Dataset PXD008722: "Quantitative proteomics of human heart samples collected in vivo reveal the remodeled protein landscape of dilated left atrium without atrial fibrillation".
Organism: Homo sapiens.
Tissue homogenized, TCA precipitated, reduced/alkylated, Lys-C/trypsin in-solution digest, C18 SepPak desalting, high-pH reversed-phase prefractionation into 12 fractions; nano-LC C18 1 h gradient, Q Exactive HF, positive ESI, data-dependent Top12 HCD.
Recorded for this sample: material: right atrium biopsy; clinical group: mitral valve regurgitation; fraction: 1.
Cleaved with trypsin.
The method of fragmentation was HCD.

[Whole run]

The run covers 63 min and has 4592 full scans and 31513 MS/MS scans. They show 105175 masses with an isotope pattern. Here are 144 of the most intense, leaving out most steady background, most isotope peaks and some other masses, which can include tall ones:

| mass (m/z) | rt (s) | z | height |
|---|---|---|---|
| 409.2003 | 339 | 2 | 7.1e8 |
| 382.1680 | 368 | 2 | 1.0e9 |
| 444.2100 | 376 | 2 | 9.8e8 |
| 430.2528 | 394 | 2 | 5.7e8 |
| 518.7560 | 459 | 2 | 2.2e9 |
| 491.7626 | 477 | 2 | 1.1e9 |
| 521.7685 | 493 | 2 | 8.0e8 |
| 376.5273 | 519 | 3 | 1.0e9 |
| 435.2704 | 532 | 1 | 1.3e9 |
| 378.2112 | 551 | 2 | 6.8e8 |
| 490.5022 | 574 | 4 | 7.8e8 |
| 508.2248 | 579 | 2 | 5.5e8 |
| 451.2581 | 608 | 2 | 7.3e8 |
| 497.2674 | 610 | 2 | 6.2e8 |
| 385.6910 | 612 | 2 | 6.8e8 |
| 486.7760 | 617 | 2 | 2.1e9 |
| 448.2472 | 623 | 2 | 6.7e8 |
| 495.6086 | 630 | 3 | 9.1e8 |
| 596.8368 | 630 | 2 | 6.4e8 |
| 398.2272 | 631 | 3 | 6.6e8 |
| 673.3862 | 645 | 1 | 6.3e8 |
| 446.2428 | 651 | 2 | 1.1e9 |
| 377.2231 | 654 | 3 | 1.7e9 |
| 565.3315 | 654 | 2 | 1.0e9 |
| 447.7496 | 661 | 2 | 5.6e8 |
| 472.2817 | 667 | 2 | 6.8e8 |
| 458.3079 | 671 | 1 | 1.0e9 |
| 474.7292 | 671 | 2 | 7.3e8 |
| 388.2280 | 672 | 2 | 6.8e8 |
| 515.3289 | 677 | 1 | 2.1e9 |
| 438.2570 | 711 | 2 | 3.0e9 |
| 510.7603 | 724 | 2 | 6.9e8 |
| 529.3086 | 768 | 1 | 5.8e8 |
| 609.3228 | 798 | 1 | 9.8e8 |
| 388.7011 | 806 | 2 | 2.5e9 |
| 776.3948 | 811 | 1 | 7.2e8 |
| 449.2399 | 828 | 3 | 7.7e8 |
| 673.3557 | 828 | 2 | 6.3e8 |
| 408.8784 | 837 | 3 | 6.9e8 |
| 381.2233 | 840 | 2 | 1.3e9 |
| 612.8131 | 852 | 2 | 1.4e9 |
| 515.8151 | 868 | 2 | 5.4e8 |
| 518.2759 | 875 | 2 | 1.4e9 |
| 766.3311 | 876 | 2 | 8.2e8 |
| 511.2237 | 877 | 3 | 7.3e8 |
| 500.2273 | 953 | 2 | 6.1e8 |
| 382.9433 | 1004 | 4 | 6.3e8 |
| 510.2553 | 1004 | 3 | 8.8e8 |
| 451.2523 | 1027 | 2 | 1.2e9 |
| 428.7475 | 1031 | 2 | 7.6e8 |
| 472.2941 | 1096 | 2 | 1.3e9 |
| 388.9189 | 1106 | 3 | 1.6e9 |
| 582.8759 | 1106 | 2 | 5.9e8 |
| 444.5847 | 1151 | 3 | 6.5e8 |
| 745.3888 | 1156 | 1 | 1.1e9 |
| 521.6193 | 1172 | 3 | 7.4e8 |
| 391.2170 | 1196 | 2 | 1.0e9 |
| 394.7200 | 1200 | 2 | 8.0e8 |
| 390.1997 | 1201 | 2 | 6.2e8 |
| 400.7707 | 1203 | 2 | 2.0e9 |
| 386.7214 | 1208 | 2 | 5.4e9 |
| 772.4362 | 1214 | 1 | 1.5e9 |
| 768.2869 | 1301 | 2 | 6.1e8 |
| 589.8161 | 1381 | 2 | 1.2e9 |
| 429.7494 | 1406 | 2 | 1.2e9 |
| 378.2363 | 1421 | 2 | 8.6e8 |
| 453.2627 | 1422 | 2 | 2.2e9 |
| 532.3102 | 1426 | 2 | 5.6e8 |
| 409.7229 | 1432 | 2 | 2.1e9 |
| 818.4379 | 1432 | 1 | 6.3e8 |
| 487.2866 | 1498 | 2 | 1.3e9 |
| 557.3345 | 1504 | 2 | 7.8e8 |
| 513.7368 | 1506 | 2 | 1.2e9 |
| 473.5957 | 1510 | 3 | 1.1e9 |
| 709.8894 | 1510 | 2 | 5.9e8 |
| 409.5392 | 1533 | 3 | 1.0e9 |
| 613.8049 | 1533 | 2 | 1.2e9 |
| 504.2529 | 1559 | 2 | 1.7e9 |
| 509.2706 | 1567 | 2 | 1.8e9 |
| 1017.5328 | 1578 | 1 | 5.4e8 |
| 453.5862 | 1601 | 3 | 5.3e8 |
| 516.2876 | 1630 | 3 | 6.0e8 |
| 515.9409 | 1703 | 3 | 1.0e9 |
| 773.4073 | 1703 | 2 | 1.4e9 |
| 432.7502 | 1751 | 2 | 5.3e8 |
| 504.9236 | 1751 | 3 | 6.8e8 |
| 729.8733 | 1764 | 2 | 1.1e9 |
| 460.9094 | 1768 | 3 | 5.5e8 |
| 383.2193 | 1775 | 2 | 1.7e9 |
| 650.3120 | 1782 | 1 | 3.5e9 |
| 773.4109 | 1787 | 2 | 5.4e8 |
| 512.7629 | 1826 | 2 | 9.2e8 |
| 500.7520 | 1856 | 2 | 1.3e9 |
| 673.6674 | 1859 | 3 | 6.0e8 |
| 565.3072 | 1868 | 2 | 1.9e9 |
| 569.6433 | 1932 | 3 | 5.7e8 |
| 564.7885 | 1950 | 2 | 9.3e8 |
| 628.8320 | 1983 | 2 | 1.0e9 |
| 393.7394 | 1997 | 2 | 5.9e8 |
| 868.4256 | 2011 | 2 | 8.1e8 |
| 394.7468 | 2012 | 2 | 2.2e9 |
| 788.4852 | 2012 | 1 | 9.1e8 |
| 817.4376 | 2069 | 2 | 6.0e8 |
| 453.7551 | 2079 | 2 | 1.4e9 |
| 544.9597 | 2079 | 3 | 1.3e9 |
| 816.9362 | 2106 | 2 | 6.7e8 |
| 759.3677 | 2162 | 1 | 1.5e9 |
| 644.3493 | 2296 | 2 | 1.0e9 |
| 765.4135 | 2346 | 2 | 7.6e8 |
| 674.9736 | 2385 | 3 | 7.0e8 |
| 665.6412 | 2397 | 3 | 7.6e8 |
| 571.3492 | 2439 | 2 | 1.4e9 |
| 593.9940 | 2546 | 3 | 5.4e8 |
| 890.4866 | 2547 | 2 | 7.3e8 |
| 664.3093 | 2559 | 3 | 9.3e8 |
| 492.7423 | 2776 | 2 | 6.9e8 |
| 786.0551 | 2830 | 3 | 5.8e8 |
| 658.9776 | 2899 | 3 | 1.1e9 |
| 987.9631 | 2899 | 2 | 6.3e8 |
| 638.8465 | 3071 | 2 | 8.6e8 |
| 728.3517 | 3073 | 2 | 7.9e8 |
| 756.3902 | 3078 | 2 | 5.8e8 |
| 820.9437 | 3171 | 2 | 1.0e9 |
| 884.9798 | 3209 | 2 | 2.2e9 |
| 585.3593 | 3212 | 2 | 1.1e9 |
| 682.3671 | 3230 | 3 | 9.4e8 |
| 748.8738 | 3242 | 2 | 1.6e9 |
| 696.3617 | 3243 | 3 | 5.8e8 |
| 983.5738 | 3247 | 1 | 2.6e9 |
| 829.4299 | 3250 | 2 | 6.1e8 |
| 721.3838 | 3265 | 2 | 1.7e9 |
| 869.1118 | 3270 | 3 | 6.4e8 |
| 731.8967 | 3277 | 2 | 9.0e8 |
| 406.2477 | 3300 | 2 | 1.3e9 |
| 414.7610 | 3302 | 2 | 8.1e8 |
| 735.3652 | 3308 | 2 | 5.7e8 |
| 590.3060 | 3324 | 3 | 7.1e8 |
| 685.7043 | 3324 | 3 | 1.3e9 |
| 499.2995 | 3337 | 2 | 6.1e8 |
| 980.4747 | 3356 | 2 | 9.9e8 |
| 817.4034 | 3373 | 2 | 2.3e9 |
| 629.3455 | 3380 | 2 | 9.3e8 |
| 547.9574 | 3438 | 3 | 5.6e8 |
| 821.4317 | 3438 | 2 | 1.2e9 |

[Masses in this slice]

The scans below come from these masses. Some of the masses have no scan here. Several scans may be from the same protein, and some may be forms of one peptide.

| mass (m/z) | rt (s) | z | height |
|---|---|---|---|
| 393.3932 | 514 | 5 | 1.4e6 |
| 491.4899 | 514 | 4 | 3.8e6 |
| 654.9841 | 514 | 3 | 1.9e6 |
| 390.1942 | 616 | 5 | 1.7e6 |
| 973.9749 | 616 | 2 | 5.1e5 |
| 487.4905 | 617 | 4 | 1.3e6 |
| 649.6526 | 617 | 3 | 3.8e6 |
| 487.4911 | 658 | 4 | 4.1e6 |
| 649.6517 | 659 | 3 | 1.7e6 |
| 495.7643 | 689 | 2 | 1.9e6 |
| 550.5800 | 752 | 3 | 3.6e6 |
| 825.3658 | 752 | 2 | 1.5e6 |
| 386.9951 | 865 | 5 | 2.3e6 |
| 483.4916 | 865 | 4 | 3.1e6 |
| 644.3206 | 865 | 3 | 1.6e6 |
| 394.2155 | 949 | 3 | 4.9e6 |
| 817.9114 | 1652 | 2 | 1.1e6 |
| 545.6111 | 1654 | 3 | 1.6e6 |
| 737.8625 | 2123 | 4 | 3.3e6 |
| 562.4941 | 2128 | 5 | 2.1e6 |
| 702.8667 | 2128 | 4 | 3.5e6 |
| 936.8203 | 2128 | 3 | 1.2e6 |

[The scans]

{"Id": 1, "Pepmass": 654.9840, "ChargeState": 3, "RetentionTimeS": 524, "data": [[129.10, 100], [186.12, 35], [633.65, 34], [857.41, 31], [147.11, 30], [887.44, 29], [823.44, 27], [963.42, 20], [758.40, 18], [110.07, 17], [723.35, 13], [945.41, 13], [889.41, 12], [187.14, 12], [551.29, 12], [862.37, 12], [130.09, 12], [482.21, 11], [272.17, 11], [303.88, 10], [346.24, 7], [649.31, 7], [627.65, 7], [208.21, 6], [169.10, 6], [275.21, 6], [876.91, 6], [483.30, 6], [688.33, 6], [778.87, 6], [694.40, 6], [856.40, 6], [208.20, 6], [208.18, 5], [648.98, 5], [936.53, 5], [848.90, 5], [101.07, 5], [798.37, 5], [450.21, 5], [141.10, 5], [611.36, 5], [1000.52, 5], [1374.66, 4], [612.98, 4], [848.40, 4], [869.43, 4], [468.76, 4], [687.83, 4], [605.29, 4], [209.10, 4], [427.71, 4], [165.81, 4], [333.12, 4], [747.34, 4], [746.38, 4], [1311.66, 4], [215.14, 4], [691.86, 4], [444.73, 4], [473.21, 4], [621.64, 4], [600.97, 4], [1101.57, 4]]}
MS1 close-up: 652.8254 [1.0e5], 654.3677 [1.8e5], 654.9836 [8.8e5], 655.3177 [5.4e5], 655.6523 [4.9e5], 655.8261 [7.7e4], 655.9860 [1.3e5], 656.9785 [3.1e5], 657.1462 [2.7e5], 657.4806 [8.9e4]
First choice: GKGM[Oxidation]QAGTDTLEM[Oxidation]QHAKK
Confidence in the match: 0.99
Source protein: Nebulette (NEBL, O76041)
Ion assignments:
mz,ion
101.07,imm Q
110.07,imm H
129.10,y1-H2O
130.09,y1-NH3
147.11,y1
169.10,b2-NH3
186.12,b2
187.14,int TL-CO
209.10,int HA
215.14,int TL
275.21,y2
333.12,int GM[Oxidation]Q
346.24,y3
473.21,b10-H2O^2
482.21,b10^2
483.30,y4
551.29,y9^2
611.36,y5
633.65,parent-CH4SO^3
648.98,parent-H2O^3
649.31,parent-NH3^3
687.83,y12^2
688.33,y12^2+i
694.40,y6-CH4SO
723.35,y13^2
747.34,b8
758.40,y6
778.87,y14-NH3^2
798.37,b9-CH4SO
823.44,y7-CH4SO
857.41,y16-CH4SO^2
862.37,b9
869.43,y7-H2O
887.44,y7
889.41,y16^2
936.53,y8-CH4SO
945.41,b10-H2O
963.42,b10
1000.52,y8
1101.57,y9
1374.66,y12

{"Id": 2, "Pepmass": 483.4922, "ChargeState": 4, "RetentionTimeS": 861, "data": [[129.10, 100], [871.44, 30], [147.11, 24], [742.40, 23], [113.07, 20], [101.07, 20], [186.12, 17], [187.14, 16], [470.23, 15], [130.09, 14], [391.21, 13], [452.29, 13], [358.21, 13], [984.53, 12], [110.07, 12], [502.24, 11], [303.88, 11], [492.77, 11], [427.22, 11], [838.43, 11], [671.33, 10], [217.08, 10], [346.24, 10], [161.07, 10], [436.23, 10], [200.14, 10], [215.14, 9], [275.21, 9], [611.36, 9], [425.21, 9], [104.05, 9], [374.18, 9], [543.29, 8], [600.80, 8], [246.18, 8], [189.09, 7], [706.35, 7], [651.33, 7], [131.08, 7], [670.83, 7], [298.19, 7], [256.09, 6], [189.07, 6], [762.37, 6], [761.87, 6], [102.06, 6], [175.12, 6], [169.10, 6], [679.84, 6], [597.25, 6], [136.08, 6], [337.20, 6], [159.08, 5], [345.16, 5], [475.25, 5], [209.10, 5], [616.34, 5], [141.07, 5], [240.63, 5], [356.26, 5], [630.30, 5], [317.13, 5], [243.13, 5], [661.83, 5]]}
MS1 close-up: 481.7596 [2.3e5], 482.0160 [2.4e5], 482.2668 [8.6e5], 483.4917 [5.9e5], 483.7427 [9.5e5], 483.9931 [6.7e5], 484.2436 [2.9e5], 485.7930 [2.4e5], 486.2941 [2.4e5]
Relative to scan 1, this peptide measures about 31.99 Da lighter. The peaks in common include scan 1's b2, y1, y2, y3 and y5.
First choice: GKGMQAGTDTLEMQHAKK
Confidence in the match: 0.99
Source protein: Nebulette (NEBL, O76041)
Ion assignments:
mz,ion
101.07,imm Q
102.06,imm E
104.05,imm M
110.07,imm H
113.07,b3-H2O^2
129.10,y1-H2O
130.09,y1-NH3
131.08,int GT-CO
141.07,int GT-H2O
147.11,y1
159.08,int GT
161.07,int GM-CO
169.10,b2-NH3
186.12,b2
187.14,int TL-CO
189.07,int GM
189.09,int TD-CO
200.14,int AK
209.10,int HA
215.14,int TL
217.08,int TD
243.13,int LE
275.21,y2
317.13,int GMQ
337.20,int HAK
346.24,y3
374.18,b4
427.22,y7-H2O^2
436.23,y7^2
492.77,y8^2
502.24,b5
543.29,y9^2
600.80,y10^2
611.36,y5
630.30,b7
651.33,y11^2
670.83,y12-H2O^2
671.33,y12-H2O^2+i
679.84,y12^2
706.35,y13-H2O^2
742.40,y6
871.44,y7
984.53,y8

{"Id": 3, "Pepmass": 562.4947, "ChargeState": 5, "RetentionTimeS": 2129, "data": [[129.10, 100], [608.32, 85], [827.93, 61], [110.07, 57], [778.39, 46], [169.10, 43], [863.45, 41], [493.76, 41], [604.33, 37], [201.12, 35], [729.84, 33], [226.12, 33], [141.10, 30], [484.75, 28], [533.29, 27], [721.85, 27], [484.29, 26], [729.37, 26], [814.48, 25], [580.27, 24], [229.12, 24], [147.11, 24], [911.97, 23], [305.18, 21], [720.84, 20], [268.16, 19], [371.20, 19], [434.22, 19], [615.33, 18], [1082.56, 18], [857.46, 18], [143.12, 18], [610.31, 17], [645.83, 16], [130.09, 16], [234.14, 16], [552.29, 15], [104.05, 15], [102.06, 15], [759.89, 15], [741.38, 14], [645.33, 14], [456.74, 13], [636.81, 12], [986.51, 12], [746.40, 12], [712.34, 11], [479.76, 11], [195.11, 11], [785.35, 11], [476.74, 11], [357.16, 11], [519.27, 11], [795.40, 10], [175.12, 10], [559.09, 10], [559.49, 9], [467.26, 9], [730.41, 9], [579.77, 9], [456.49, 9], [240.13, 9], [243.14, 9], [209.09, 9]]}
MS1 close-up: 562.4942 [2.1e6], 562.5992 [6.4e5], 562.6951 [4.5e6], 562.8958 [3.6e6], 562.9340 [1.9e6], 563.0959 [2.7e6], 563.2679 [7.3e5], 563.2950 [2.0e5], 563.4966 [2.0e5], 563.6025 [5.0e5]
First choice: KGQGIMNKEPAVIGRPDFEHAVEASK
Confidence in the match: 0.98
Source protein: Nebulette (NEBL, O76041)
Ion assignments:
mz,ion
102.06,imm E
104.05,imm M
110.07,imm H
129.10,y1-H2O
130.09,y1-NH3
147.11,y1
169.10,b2-NH3
201.12,int VE-CO
229.12,int VE
234.14,y2
243.14,int NK
268.16,int PAV
305.18,y3
371.20,b4
434.22,y4
467.26,b5-NH3
484.29,b5
484.75,b9-H2O^2
493.76,b9^2
519.27,y14^3
533.29,y5
552.29,y15^3
559.09,parent-NH3^5
604.33,y6
608.32,y17^3
615.33,b6
712.34,b7-NH3
721.85,y13^2
729.37,b7
741.38,y7
778.39,y14^2
827.93,y15^2
857.46,b8
863.45,y16^2
911.97,y17^2
986.51,b9

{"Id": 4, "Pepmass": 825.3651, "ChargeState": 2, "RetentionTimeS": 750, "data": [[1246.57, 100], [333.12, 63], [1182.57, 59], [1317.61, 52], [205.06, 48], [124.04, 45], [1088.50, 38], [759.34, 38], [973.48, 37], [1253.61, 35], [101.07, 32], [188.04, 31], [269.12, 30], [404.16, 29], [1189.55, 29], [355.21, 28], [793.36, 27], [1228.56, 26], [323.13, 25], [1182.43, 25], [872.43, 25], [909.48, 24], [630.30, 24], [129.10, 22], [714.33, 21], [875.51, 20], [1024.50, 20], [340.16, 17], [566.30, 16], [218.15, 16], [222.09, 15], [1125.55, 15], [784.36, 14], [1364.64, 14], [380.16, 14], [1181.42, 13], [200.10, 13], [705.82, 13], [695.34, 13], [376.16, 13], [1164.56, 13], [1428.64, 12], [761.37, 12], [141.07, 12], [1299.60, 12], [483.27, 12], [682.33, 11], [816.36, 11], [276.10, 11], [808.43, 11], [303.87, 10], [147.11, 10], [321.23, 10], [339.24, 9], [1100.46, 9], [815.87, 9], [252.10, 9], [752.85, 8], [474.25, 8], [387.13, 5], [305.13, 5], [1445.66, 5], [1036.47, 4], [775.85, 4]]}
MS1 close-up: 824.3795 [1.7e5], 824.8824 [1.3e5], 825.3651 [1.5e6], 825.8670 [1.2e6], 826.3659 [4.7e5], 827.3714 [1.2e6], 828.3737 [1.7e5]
First choice: GM[Oxidation]QAGTDTLEM[Oxidation]QHAK
Confidence in the match: 0.99
Source protein: Nebulette (NEBL, O76041)
Ion assignments:
mz,ion
101.07,imm Q
129.10,y1-H2O
141.07,b2-CH4SO
147.11,y1
200.10,int QA
205.06,b2
218.15,y2
269.12,b3-CH4SO
276.10,int M[Oxidation]Q
305.13,a3
333.12,b3
340.16,b4-CH4SO
355.21,y3
376.16,a4
387.13,b4-NH3
404.16,b4
483.27,y4
566.30,y5-CH4SO
630.30,y5
695.34,y6-CH4SO
714.33,y13-H2O^2
759.34,y6
793.36,parent-CH4SO^2
808.43,y7-CH4SO
816.36,parent-H2O^2
872.43,y7
909.48,y8-CH4SO
973.48,y8
1024.50,y9-CH4SO
1088.50,y9
1125.55,y10-CH4SO
1182.57,y11-CH4SO
1189.55,y10
1228.56,y11-H2O
1246.57,y11
1253.61,y12-CH4SO
1299.60,y12-H2O
1317.61,y12
1428.64,y13-NH3
1445.66,y13

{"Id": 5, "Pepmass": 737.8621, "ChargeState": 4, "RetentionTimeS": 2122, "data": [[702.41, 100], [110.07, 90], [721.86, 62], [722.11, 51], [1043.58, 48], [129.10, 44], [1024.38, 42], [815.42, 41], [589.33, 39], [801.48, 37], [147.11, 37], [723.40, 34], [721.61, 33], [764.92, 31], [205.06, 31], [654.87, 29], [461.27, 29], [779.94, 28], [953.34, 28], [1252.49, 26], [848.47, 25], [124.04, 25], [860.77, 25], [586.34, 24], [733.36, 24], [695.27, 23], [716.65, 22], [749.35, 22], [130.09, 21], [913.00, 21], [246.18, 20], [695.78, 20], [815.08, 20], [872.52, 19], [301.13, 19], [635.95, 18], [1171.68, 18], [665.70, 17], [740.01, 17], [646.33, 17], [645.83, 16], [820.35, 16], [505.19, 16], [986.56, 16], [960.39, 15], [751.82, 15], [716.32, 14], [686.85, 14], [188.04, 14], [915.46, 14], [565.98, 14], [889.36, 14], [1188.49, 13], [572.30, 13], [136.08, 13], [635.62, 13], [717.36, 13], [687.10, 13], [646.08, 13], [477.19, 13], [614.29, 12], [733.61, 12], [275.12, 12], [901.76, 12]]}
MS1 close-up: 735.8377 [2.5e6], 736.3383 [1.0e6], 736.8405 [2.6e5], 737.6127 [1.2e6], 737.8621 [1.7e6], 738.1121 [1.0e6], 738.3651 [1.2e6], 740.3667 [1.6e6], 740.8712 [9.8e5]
First choice: GM[Oxidation]YHFDADAVEHLHHKGNAVLQSQVK isolated at M+1
Confidence in the match: 0.99
Source protein: Nebulette (NEBL, O76041)
Ion assignments:
mz,ion
110.07,imm H
129.10,y1-H2O
130.09,y1-NH3
136.08,imm Y
147.11,y1
205.06,b2
246.18,y2
275.12,int HH
301.13,int YH
461.27,y4
477.19,a4
505.19,b4
565.98,y15^3
572.30,y5-NH3
586.34,y11^2
589.33,y5
635.62,b16^3
635.95,b16^3+i
645.83,y23^4
646.08,y23^4+i
646.33,y23^4+2i
654.87,y12^2
665.70,y18^3
702.41,y6
716.32,b19^3
716.65,b19^3+i
721.61,parent-CH4SO^4
721.86,parent-CH4SO^4+i
722.11,parent-CH4SO^4+2i
723.40,y13^2
733.36,parent-NH3^4
733.61,parent-NH3^4+i
749.35,b20^3
751.82,b13^2
779.94,y14^2
801.48,y7
815.08,y22^3
815.42,y22^3+i
820.35,b14^2
848.47,y15^2
860.77,y23^3
872.52,y8
913.00,y16^2
953.34,b8
960.39,b9-CH4SO
986.56,y9
1024.38,b9
1043.58,y10
1171.68,y11
1188.49,b11-CH4SO
1252.49,b11

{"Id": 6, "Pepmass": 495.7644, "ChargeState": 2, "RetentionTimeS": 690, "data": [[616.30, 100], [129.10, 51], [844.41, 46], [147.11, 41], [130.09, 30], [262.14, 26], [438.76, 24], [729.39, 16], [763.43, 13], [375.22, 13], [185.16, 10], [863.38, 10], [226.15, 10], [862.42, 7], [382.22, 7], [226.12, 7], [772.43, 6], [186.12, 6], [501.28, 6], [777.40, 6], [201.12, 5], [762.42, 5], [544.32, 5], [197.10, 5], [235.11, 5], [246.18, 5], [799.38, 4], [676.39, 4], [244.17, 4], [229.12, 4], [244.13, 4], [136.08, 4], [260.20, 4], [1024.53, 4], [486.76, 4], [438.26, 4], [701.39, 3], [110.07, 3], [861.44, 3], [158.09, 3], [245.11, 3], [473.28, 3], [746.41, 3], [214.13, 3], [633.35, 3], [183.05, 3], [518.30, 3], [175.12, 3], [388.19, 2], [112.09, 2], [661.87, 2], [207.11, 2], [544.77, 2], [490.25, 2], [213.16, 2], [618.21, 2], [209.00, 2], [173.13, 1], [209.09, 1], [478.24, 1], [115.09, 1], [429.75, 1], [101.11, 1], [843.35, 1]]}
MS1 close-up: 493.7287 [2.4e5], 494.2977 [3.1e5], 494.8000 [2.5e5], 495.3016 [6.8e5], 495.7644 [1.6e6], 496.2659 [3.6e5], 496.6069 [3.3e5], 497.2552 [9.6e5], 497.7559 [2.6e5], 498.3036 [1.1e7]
First choice: GRSSLDLDK
Confidence in the match: 0.99
Source protein: Nebulette (NEBL, O76041)
Ion assignments:
mz,ion
101.11,imm K
112.09,imm R-NH3
129.10,y1-H2O
130.09,y1-NH3
147.11,y1
173.13,int SL-CO
197.10,b2-NH3
201.12,int SL
214.13,b2
229.12,int LD
244.13,y2-H2O
245.11,y2-NH3
262.14,y2
375.22,y3
388.19,b4
473.28,a5
486.76,parent-H2O^2
490.25,y4
501.28,b5
616.30,b6
701.39,a7
729.39,b7
777.40,y7
844.41,b8

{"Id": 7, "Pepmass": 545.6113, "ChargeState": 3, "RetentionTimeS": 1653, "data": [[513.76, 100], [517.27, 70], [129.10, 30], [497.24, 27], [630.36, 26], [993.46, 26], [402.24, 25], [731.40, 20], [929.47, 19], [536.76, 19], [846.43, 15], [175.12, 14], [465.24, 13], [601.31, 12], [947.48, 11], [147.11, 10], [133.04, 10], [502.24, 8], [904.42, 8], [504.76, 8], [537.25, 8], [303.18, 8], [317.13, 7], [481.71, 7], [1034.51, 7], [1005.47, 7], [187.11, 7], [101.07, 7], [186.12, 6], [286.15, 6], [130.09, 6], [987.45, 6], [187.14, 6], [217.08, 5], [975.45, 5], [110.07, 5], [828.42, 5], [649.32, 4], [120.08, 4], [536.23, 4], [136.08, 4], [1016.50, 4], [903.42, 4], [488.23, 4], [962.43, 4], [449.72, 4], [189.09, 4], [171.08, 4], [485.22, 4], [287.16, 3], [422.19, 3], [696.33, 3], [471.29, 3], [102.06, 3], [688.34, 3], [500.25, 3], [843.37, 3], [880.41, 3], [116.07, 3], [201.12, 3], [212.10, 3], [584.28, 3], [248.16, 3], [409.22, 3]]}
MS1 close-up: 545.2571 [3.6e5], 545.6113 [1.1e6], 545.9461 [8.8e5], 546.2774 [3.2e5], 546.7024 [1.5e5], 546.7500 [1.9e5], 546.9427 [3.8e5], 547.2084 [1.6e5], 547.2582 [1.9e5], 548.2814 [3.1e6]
First choice: GKGMQVSTDTLDVQR
Confidence in the match: 0.98
Source protein: Nebulette (NEBL, O76041)
Ion assignments:
mz,ion
101.07,imm Q
171.08,int ST-H2O
175.12,y1
186.12,b2
187.11,int VS
189.09,int ST
217.08,int TD
286.15,y2-NH3
303.18,y2
317.13,int GMQ
402.24,y3
465.24,y8-H2O^2
485.22,b5-NH3
500.25,y4-NH3
502.24,b5
517.27,y4
584.28,b6-NH3
601.31,b6
630.36,y5
688.34,b7
731.40,y6
828.42,y7-H2O
846.43,y7
904.42,b9
929.47,y8-H2O
947.48,y8
987.45,b10-H2O
1005.47,b10
1016.50,y9-H2O
1034.51,y9

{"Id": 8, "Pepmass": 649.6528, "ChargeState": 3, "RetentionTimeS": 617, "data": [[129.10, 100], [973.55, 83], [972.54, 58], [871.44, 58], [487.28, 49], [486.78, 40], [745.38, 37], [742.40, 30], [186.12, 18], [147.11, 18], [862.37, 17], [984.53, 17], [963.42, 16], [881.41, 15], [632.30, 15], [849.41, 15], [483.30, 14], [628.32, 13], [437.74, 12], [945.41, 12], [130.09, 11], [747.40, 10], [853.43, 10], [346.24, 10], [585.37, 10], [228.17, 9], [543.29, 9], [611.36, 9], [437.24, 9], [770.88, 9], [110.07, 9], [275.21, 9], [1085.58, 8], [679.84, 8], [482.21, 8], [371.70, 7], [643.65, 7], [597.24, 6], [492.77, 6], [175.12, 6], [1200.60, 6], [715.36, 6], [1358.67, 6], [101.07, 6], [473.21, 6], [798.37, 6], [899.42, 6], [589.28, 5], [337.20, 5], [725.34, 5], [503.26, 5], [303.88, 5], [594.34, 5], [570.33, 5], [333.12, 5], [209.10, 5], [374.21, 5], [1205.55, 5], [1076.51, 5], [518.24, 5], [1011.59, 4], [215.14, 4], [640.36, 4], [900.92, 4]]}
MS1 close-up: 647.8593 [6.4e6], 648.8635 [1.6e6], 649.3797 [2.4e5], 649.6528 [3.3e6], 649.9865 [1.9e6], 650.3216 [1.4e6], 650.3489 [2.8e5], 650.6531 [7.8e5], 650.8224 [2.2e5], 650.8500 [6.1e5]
Against scan 1, this peptide measures about 15.99 Da lighter. The peaks in common include that scan's b9, b10, b10^2, y1, y2, y3, y4 and y5. Shifted by that mass, divided by the ion's charge: scan 1's y6 to 742.40, y7 to 871.44, y8 to 984.53, y9 to 1085.58, y9^2 to 543.29.
First choice: GKGM[Oxidation]QAGTDTLEMQHAKK
Confidence in the match: 0.99
Source protein: Nebulette (NEBL, O76041)
Ion assignments:
mz,ion
101.07,imm Q
110.07,imm H
129.10,y1-H2O
130.09,y1-NH3
147.11,y1
186.12,b2
209.10,int HA
215.14,int TL
275.21,y2
333.12,int GM[Oxidation]Q
337.20,int HAK
346.24,y3
371.70,y6^2
473.21,b10-H2O^2
482.21,b10^2
483.30,y4
492.77,y8^2
518.24,b5
543.29,y9^2
589.28,b6
594.34,y5-NH3
611.36,y5
628.32,parent-CH4SO^3
643.65,parent-H2O^3
679.84,y12^2
715.36,y13^2
742.40,y6
770.88,y14-NH3^2
798.37,b9-CH4SO
849.41,y16-CH4SO^2
853.43,y7-H2O
862.37,b9
871.44,y7
881.41,y16^2
899.42,b10-CH4SO
900.92,b17^2
945.41,b10-H2O
963.42,b10
984.53,y8
1076.51,b11
1085.58,y9
1200.60,y10
1205.55,b12
1358.67,y12

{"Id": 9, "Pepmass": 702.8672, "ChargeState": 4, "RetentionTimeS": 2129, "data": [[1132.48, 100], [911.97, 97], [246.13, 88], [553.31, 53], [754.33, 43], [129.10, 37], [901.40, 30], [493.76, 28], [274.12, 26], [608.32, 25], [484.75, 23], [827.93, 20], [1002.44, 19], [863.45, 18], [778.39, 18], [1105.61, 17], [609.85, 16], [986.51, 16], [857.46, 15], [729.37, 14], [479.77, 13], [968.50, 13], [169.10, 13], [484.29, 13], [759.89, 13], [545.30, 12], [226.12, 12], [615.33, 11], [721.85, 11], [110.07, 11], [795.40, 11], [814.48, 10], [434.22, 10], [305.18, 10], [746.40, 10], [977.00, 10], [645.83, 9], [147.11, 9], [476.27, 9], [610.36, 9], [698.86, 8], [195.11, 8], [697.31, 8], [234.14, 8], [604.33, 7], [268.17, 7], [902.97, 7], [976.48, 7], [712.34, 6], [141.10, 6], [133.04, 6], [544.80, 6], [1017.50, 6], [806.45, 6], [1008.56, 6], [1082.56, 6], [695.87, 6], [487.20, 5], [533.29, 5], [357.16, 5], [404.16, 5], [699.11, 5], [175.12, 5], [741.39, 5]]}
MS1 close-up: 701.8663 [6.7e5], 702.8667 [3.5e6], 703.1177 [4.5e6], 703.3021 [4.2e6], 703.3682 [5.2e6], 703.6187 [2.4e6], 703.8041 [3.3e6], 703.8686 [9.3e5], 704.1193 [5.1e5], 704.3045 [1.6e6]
Same neutral mass as scan 3, at another charge and at about the same time. Shared peaks include scan 3's y6, y7, y13^2, y14^2, y15^2, y16^2, y17^2 and y17^3.
First choice: KGQGIMNKEPAVIGRPDFEHAVEASK
Confidence in the match: 0.99
Source protein: Nebulette (NEBL, O76041)
Ion assignments:
mz,ion
110.07,imm H
129.10,y1-H2O
147.11,y1
169.10,b2-NH3
234.14,y2
268.17,int PAV
305.18,y3
434.22,y4
484.29,b5
484.75,b9-H2O^2
493.76,b9^2
533.29,y5
604.33,y6
608.32,y17^3
615.33,b6
712.34,b7-NH3
721.85,y13^2
729.37,b7
741.39,y7
778.39,y14^2
827.93,y15^2
857.46,b8
863.45,y16^2
902.97,y17-H2O^2
911.97,y17^2
968.50,b9-H2O
986.51,b9
1017.50,y9

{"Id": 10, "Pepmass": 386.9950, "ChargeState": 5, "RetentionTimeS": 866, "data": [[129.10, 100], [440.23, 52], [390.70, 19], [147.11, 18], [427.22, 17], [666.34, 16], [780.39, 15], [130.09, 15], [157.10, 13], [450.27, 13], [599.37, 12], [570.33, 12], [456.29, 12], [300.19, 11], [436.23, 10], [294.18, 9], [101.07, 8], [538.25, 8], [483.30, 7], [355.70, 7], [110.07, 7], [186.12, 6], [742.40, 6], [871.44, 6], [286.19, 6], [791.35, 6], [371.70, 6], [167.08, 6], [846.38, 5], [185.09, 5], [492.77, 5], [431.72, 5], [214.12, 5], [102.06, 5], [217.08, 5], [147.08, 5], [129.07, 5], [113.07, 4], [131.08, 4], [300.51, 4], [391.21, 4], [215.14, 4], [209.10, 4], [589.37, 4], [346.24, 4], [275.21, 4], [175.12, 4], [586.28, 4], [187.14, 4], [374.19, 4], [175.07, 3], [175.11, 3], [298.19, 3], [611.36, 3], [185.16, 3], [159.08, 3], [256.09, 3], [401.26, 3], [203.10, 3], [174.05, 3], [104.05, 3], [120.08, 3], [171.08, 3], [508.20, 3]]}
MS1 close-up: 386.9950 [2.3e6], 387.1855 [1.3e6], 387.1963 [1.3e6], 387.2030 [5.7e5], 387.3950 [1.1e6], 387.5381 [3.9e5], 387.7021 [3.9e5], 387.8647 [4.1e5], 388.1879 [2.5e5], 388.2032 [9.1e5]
Same neutral mass as scan 2, at another charge and at about the same time. Shared peaks include that scan's y1, y2, y3, y5, y6, y7, y7^2 and y8^2.
First choice: GKGMQAGTDTLEMQHAKK
Confidence in the match: 0.99
Source protein: Nebulette (NEBL, O76041)
Ion assignments:
mz,ion
101.07,imm Q
102.06,imm E
104.05,imm M
110.07,imm H
113.07,b3-H2O^2
129.10,y1-H2O
130.09,y1-NH3
147.11,y1
186.12,b2
275.21,y2
346.24,y3
371.70,y6^2
374.19,b4
427.22,y7-H2O^2
436.23,y7^2
483.30,y4
492.77,y8^2
611.36,y5
742.40,y6
846.38,b9
871.44,y7

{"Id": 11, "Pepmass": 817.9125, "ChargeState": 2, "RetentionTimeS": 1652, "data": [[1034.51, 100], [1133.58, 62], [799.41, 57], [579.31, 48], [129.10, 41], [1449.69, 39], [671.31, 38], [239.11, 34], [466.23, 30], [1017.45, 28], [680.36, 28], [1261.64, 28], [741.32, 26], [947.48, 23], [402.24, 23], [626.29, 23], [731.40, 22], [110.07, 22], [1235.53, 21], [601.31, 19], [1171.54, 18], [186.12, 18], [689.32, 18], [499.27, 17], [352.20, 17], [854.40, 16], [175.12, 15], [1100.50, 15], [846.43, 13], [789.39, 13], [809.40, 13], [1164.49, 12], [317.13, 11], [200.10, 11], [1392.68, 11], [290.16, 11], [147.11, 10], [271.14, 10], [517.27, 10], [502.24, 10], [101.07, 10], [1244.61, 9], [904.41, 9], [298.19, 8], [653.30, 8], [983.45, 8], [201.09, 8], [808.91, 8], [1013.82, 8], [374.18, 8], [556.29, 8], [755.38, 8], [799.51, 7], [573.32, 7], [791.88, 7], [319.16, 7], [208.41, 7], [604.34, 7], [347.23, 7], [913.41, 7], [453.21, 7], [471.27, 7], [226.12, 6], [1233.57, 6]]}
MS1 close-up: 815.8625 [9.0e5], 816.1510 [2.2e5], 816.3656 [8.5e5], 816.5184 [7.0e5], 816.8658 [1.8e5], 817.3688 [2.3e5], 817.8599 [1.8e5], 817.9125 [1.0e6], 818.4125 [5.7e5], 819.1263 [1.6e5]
The same neutral mass as scan 7, in a different charge state and at about the same time. The peaks in common include that scan's b9, y1, y3, y4, y6, y7, y8 and y9.
First choice: GKGMQVSTDTLDVQR
Confidence in the match: 0.99
Source protein: Nebulette (NEBL, O76041)
Ion assignments:
mz,ion
101.07,imm Q
175.12,y1
186.12,b2
226.12,b3-NH3
317.13,int GMQ
374.18,b4
402.24,y3
499.27,y4-H2O
502.24,b5
517.27,y4
573.32,a6
601.31,b6
671.31,b7-NH3
731.40,y6
789.39,b8
808.91,parent-H2O^2
809.40,parent-NH3^2
846.43,y7
904.41,b9
947.48,y8
1034.51,y9
1133.58,y10
1233.57,b12
1244.61,y11-NH3
1261.64,y11
1392.68,y12
1449.69,y13

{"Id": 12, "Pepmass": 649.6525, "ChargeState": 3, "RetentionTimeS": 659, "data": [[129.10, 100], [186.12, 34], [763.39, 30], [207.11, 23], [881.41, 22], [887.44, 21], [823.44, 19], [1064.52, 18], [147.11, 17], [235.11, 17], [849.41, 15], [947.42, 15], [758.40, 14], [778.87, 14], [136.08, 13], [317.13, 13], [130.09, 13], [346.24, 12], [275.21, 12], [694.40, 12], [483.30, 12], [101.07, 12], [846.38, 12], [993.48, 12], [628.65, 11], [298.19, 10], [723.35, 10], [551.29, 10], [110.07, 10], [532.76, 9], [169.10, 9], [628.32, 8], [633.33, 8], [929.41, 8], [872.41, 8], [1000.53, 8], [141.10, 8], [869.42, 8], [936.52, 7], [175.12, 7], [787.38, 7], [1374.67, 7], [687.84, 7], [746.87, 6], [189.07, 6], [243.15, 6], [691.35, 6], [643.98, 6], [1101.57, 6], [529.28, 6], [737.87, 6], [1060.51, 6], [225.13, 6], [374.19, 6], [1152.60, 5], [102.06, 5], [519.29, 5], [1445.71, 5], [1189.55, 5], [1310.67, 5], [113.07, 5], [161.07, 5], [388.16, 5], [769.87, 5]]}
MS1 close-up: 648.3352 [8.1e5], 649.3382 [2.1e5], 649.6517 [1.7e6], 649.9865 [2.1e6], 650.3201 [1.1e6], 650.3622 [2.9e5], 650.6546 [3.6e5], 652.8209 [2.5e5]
Same precursor as scan 8. A modification may sit on another residue here, which would move the fragments between the two sites. The peaks in common include scan 8's b2, y1, y2, y3, y4 and y16^2.
First choice: GKGMQAGTDTLEM[Oxidation]QHAKK
Confidence in the match: 0.99
Source protein: Nebulette (NEBL, O76041)
Ion assignments:
mz,ion
101.07,imm Q
102.06,imm E
110.07,imm H
113.07,b3-H2O^2
129.10,y1-H2O
130.09,y1-NH3
147.11,y1
161.07,int GM-CO
169.10,b2-NH3
186.12,b2
189.07,int GM
225.13,b3-H2O
243.15,b3
275.21,y2
317.13,int GMQ
346.24,y3
374.19,b4
388.16,int GMQA
483.30,y4
519.29,y9-CH4SO^2
551.29,y9^2
628.32,parent-CH4SO^3
628.65,parent-CH4SO^3+i
643.98,parent-NH3^3
687.84,y12^2
691.35,y13-CH4SO^2
694.40,y6-CH4SO
723.35,y13^2
758.40,y6
778.87,y14-NH3^2
823.44,y7-CH4SO
846.38,b9
849.41,y16-CH4SO^2
869.42,y7-H2O
872.41,y16-H2O^2
881.41,y16^2
887.44,y7
929.41,b10-H2O
936.52,y8-CH4SO
947.42,b10
1000.53,y8
1060.51,b11
1101.57,y9
1152.60,y10-CH4SO
1189.55,b12
1310.67,y12-CH4SO
1374.67,y12
1445.71,y13

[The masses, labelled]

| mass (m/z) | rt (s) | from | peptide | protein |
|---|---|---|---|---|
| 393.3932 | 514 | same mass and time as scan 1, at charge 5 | GKGM[Oxidation]QAGTDTLEM[Oxidation]QHAKK | NEBL |
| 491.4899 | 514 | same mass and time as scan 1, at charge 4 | GKGM[Oxidation]QAGTDTLEM[Oxidation]QHAKK | NEBL |
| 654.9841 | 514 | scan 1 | GKGM[Oxidation]QAGTDTLEM[Oxidation]QHAKK | NEBL |
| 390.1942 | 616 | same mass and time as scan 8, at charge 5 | GKGM[Oxidation]QAGTDTLEMQHAKK | NEBL |
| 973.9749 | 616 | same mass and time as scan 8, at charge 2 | GKGM[Oxidation]QAGTDTLEMQHAKK | NEBL |
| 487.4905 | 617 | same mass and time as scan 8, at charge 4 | GKGM[Oxidation]QAGTDTLEMQHAKK | NEBL |
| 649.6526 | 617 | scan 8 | GKGM[Oxidation]QAGTDTLEMQHAKK | NEBL |
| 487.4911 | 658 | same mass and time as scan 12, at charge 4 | GKGMQAGTDTLEM[Oxidation]QHAKK | NEBL |
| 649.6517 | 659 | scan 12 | GKGMQAGTDTLEM[Oxidation]QHAKK | NEBL |
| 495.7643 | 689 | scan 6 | GRSSLDLDK | NEBL |
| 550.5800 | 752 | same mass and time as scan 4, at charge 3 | GM[Oxidation]QAGTDTLEM[Oxidation]QHAK | NEBL |
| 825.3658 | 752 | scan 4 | GM[Oxidation]QAGTDTLEM[Oxidation]QHAK | NEBL |
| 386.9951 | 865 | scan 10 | GKGMQAGTDTLEMQHAKK | NEBL |
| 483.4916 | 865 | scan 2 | GKGMQAGTDTLEMQHAKK | NEBL |
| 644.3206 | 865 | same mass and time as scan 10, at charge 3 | GKGMQAGTDTLEMQHAKK | NEBL |
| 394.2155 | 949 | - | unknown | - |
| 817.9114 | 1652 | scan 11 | GKGMQVSTDTLDVQR | NEBL |
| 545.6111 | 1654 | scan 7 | GKGMQVSTDTLDVQR | NEBL |
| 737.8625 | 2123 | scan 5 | GM[Oxidation]YHFDADAVEHLHHKGNAVLQSQVK isolated at M+1 | NEBL |
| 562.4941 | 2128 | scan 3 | KGQGIMNKEPAVIGRPDFEHAVEASK | NEBL |
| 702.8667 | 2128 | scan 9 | KGQGIMNKEPAVIGRPDFEHAVEASK | NEBL |
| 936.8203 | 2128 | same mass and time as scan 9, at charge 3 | KGQGIMNKEPAVIGRPDFEHAVEASK | NEBL |

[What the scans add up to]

- Scans 1, 2, 3, 4, 5, 6, 7, 8, 9, 10, 11 and 12: 6 peptides of Nebulette (NEBL, O76041). These scans cover residues 199-224, 313-338, 385-393, 459-476 and 496-510 of its 1014 residues.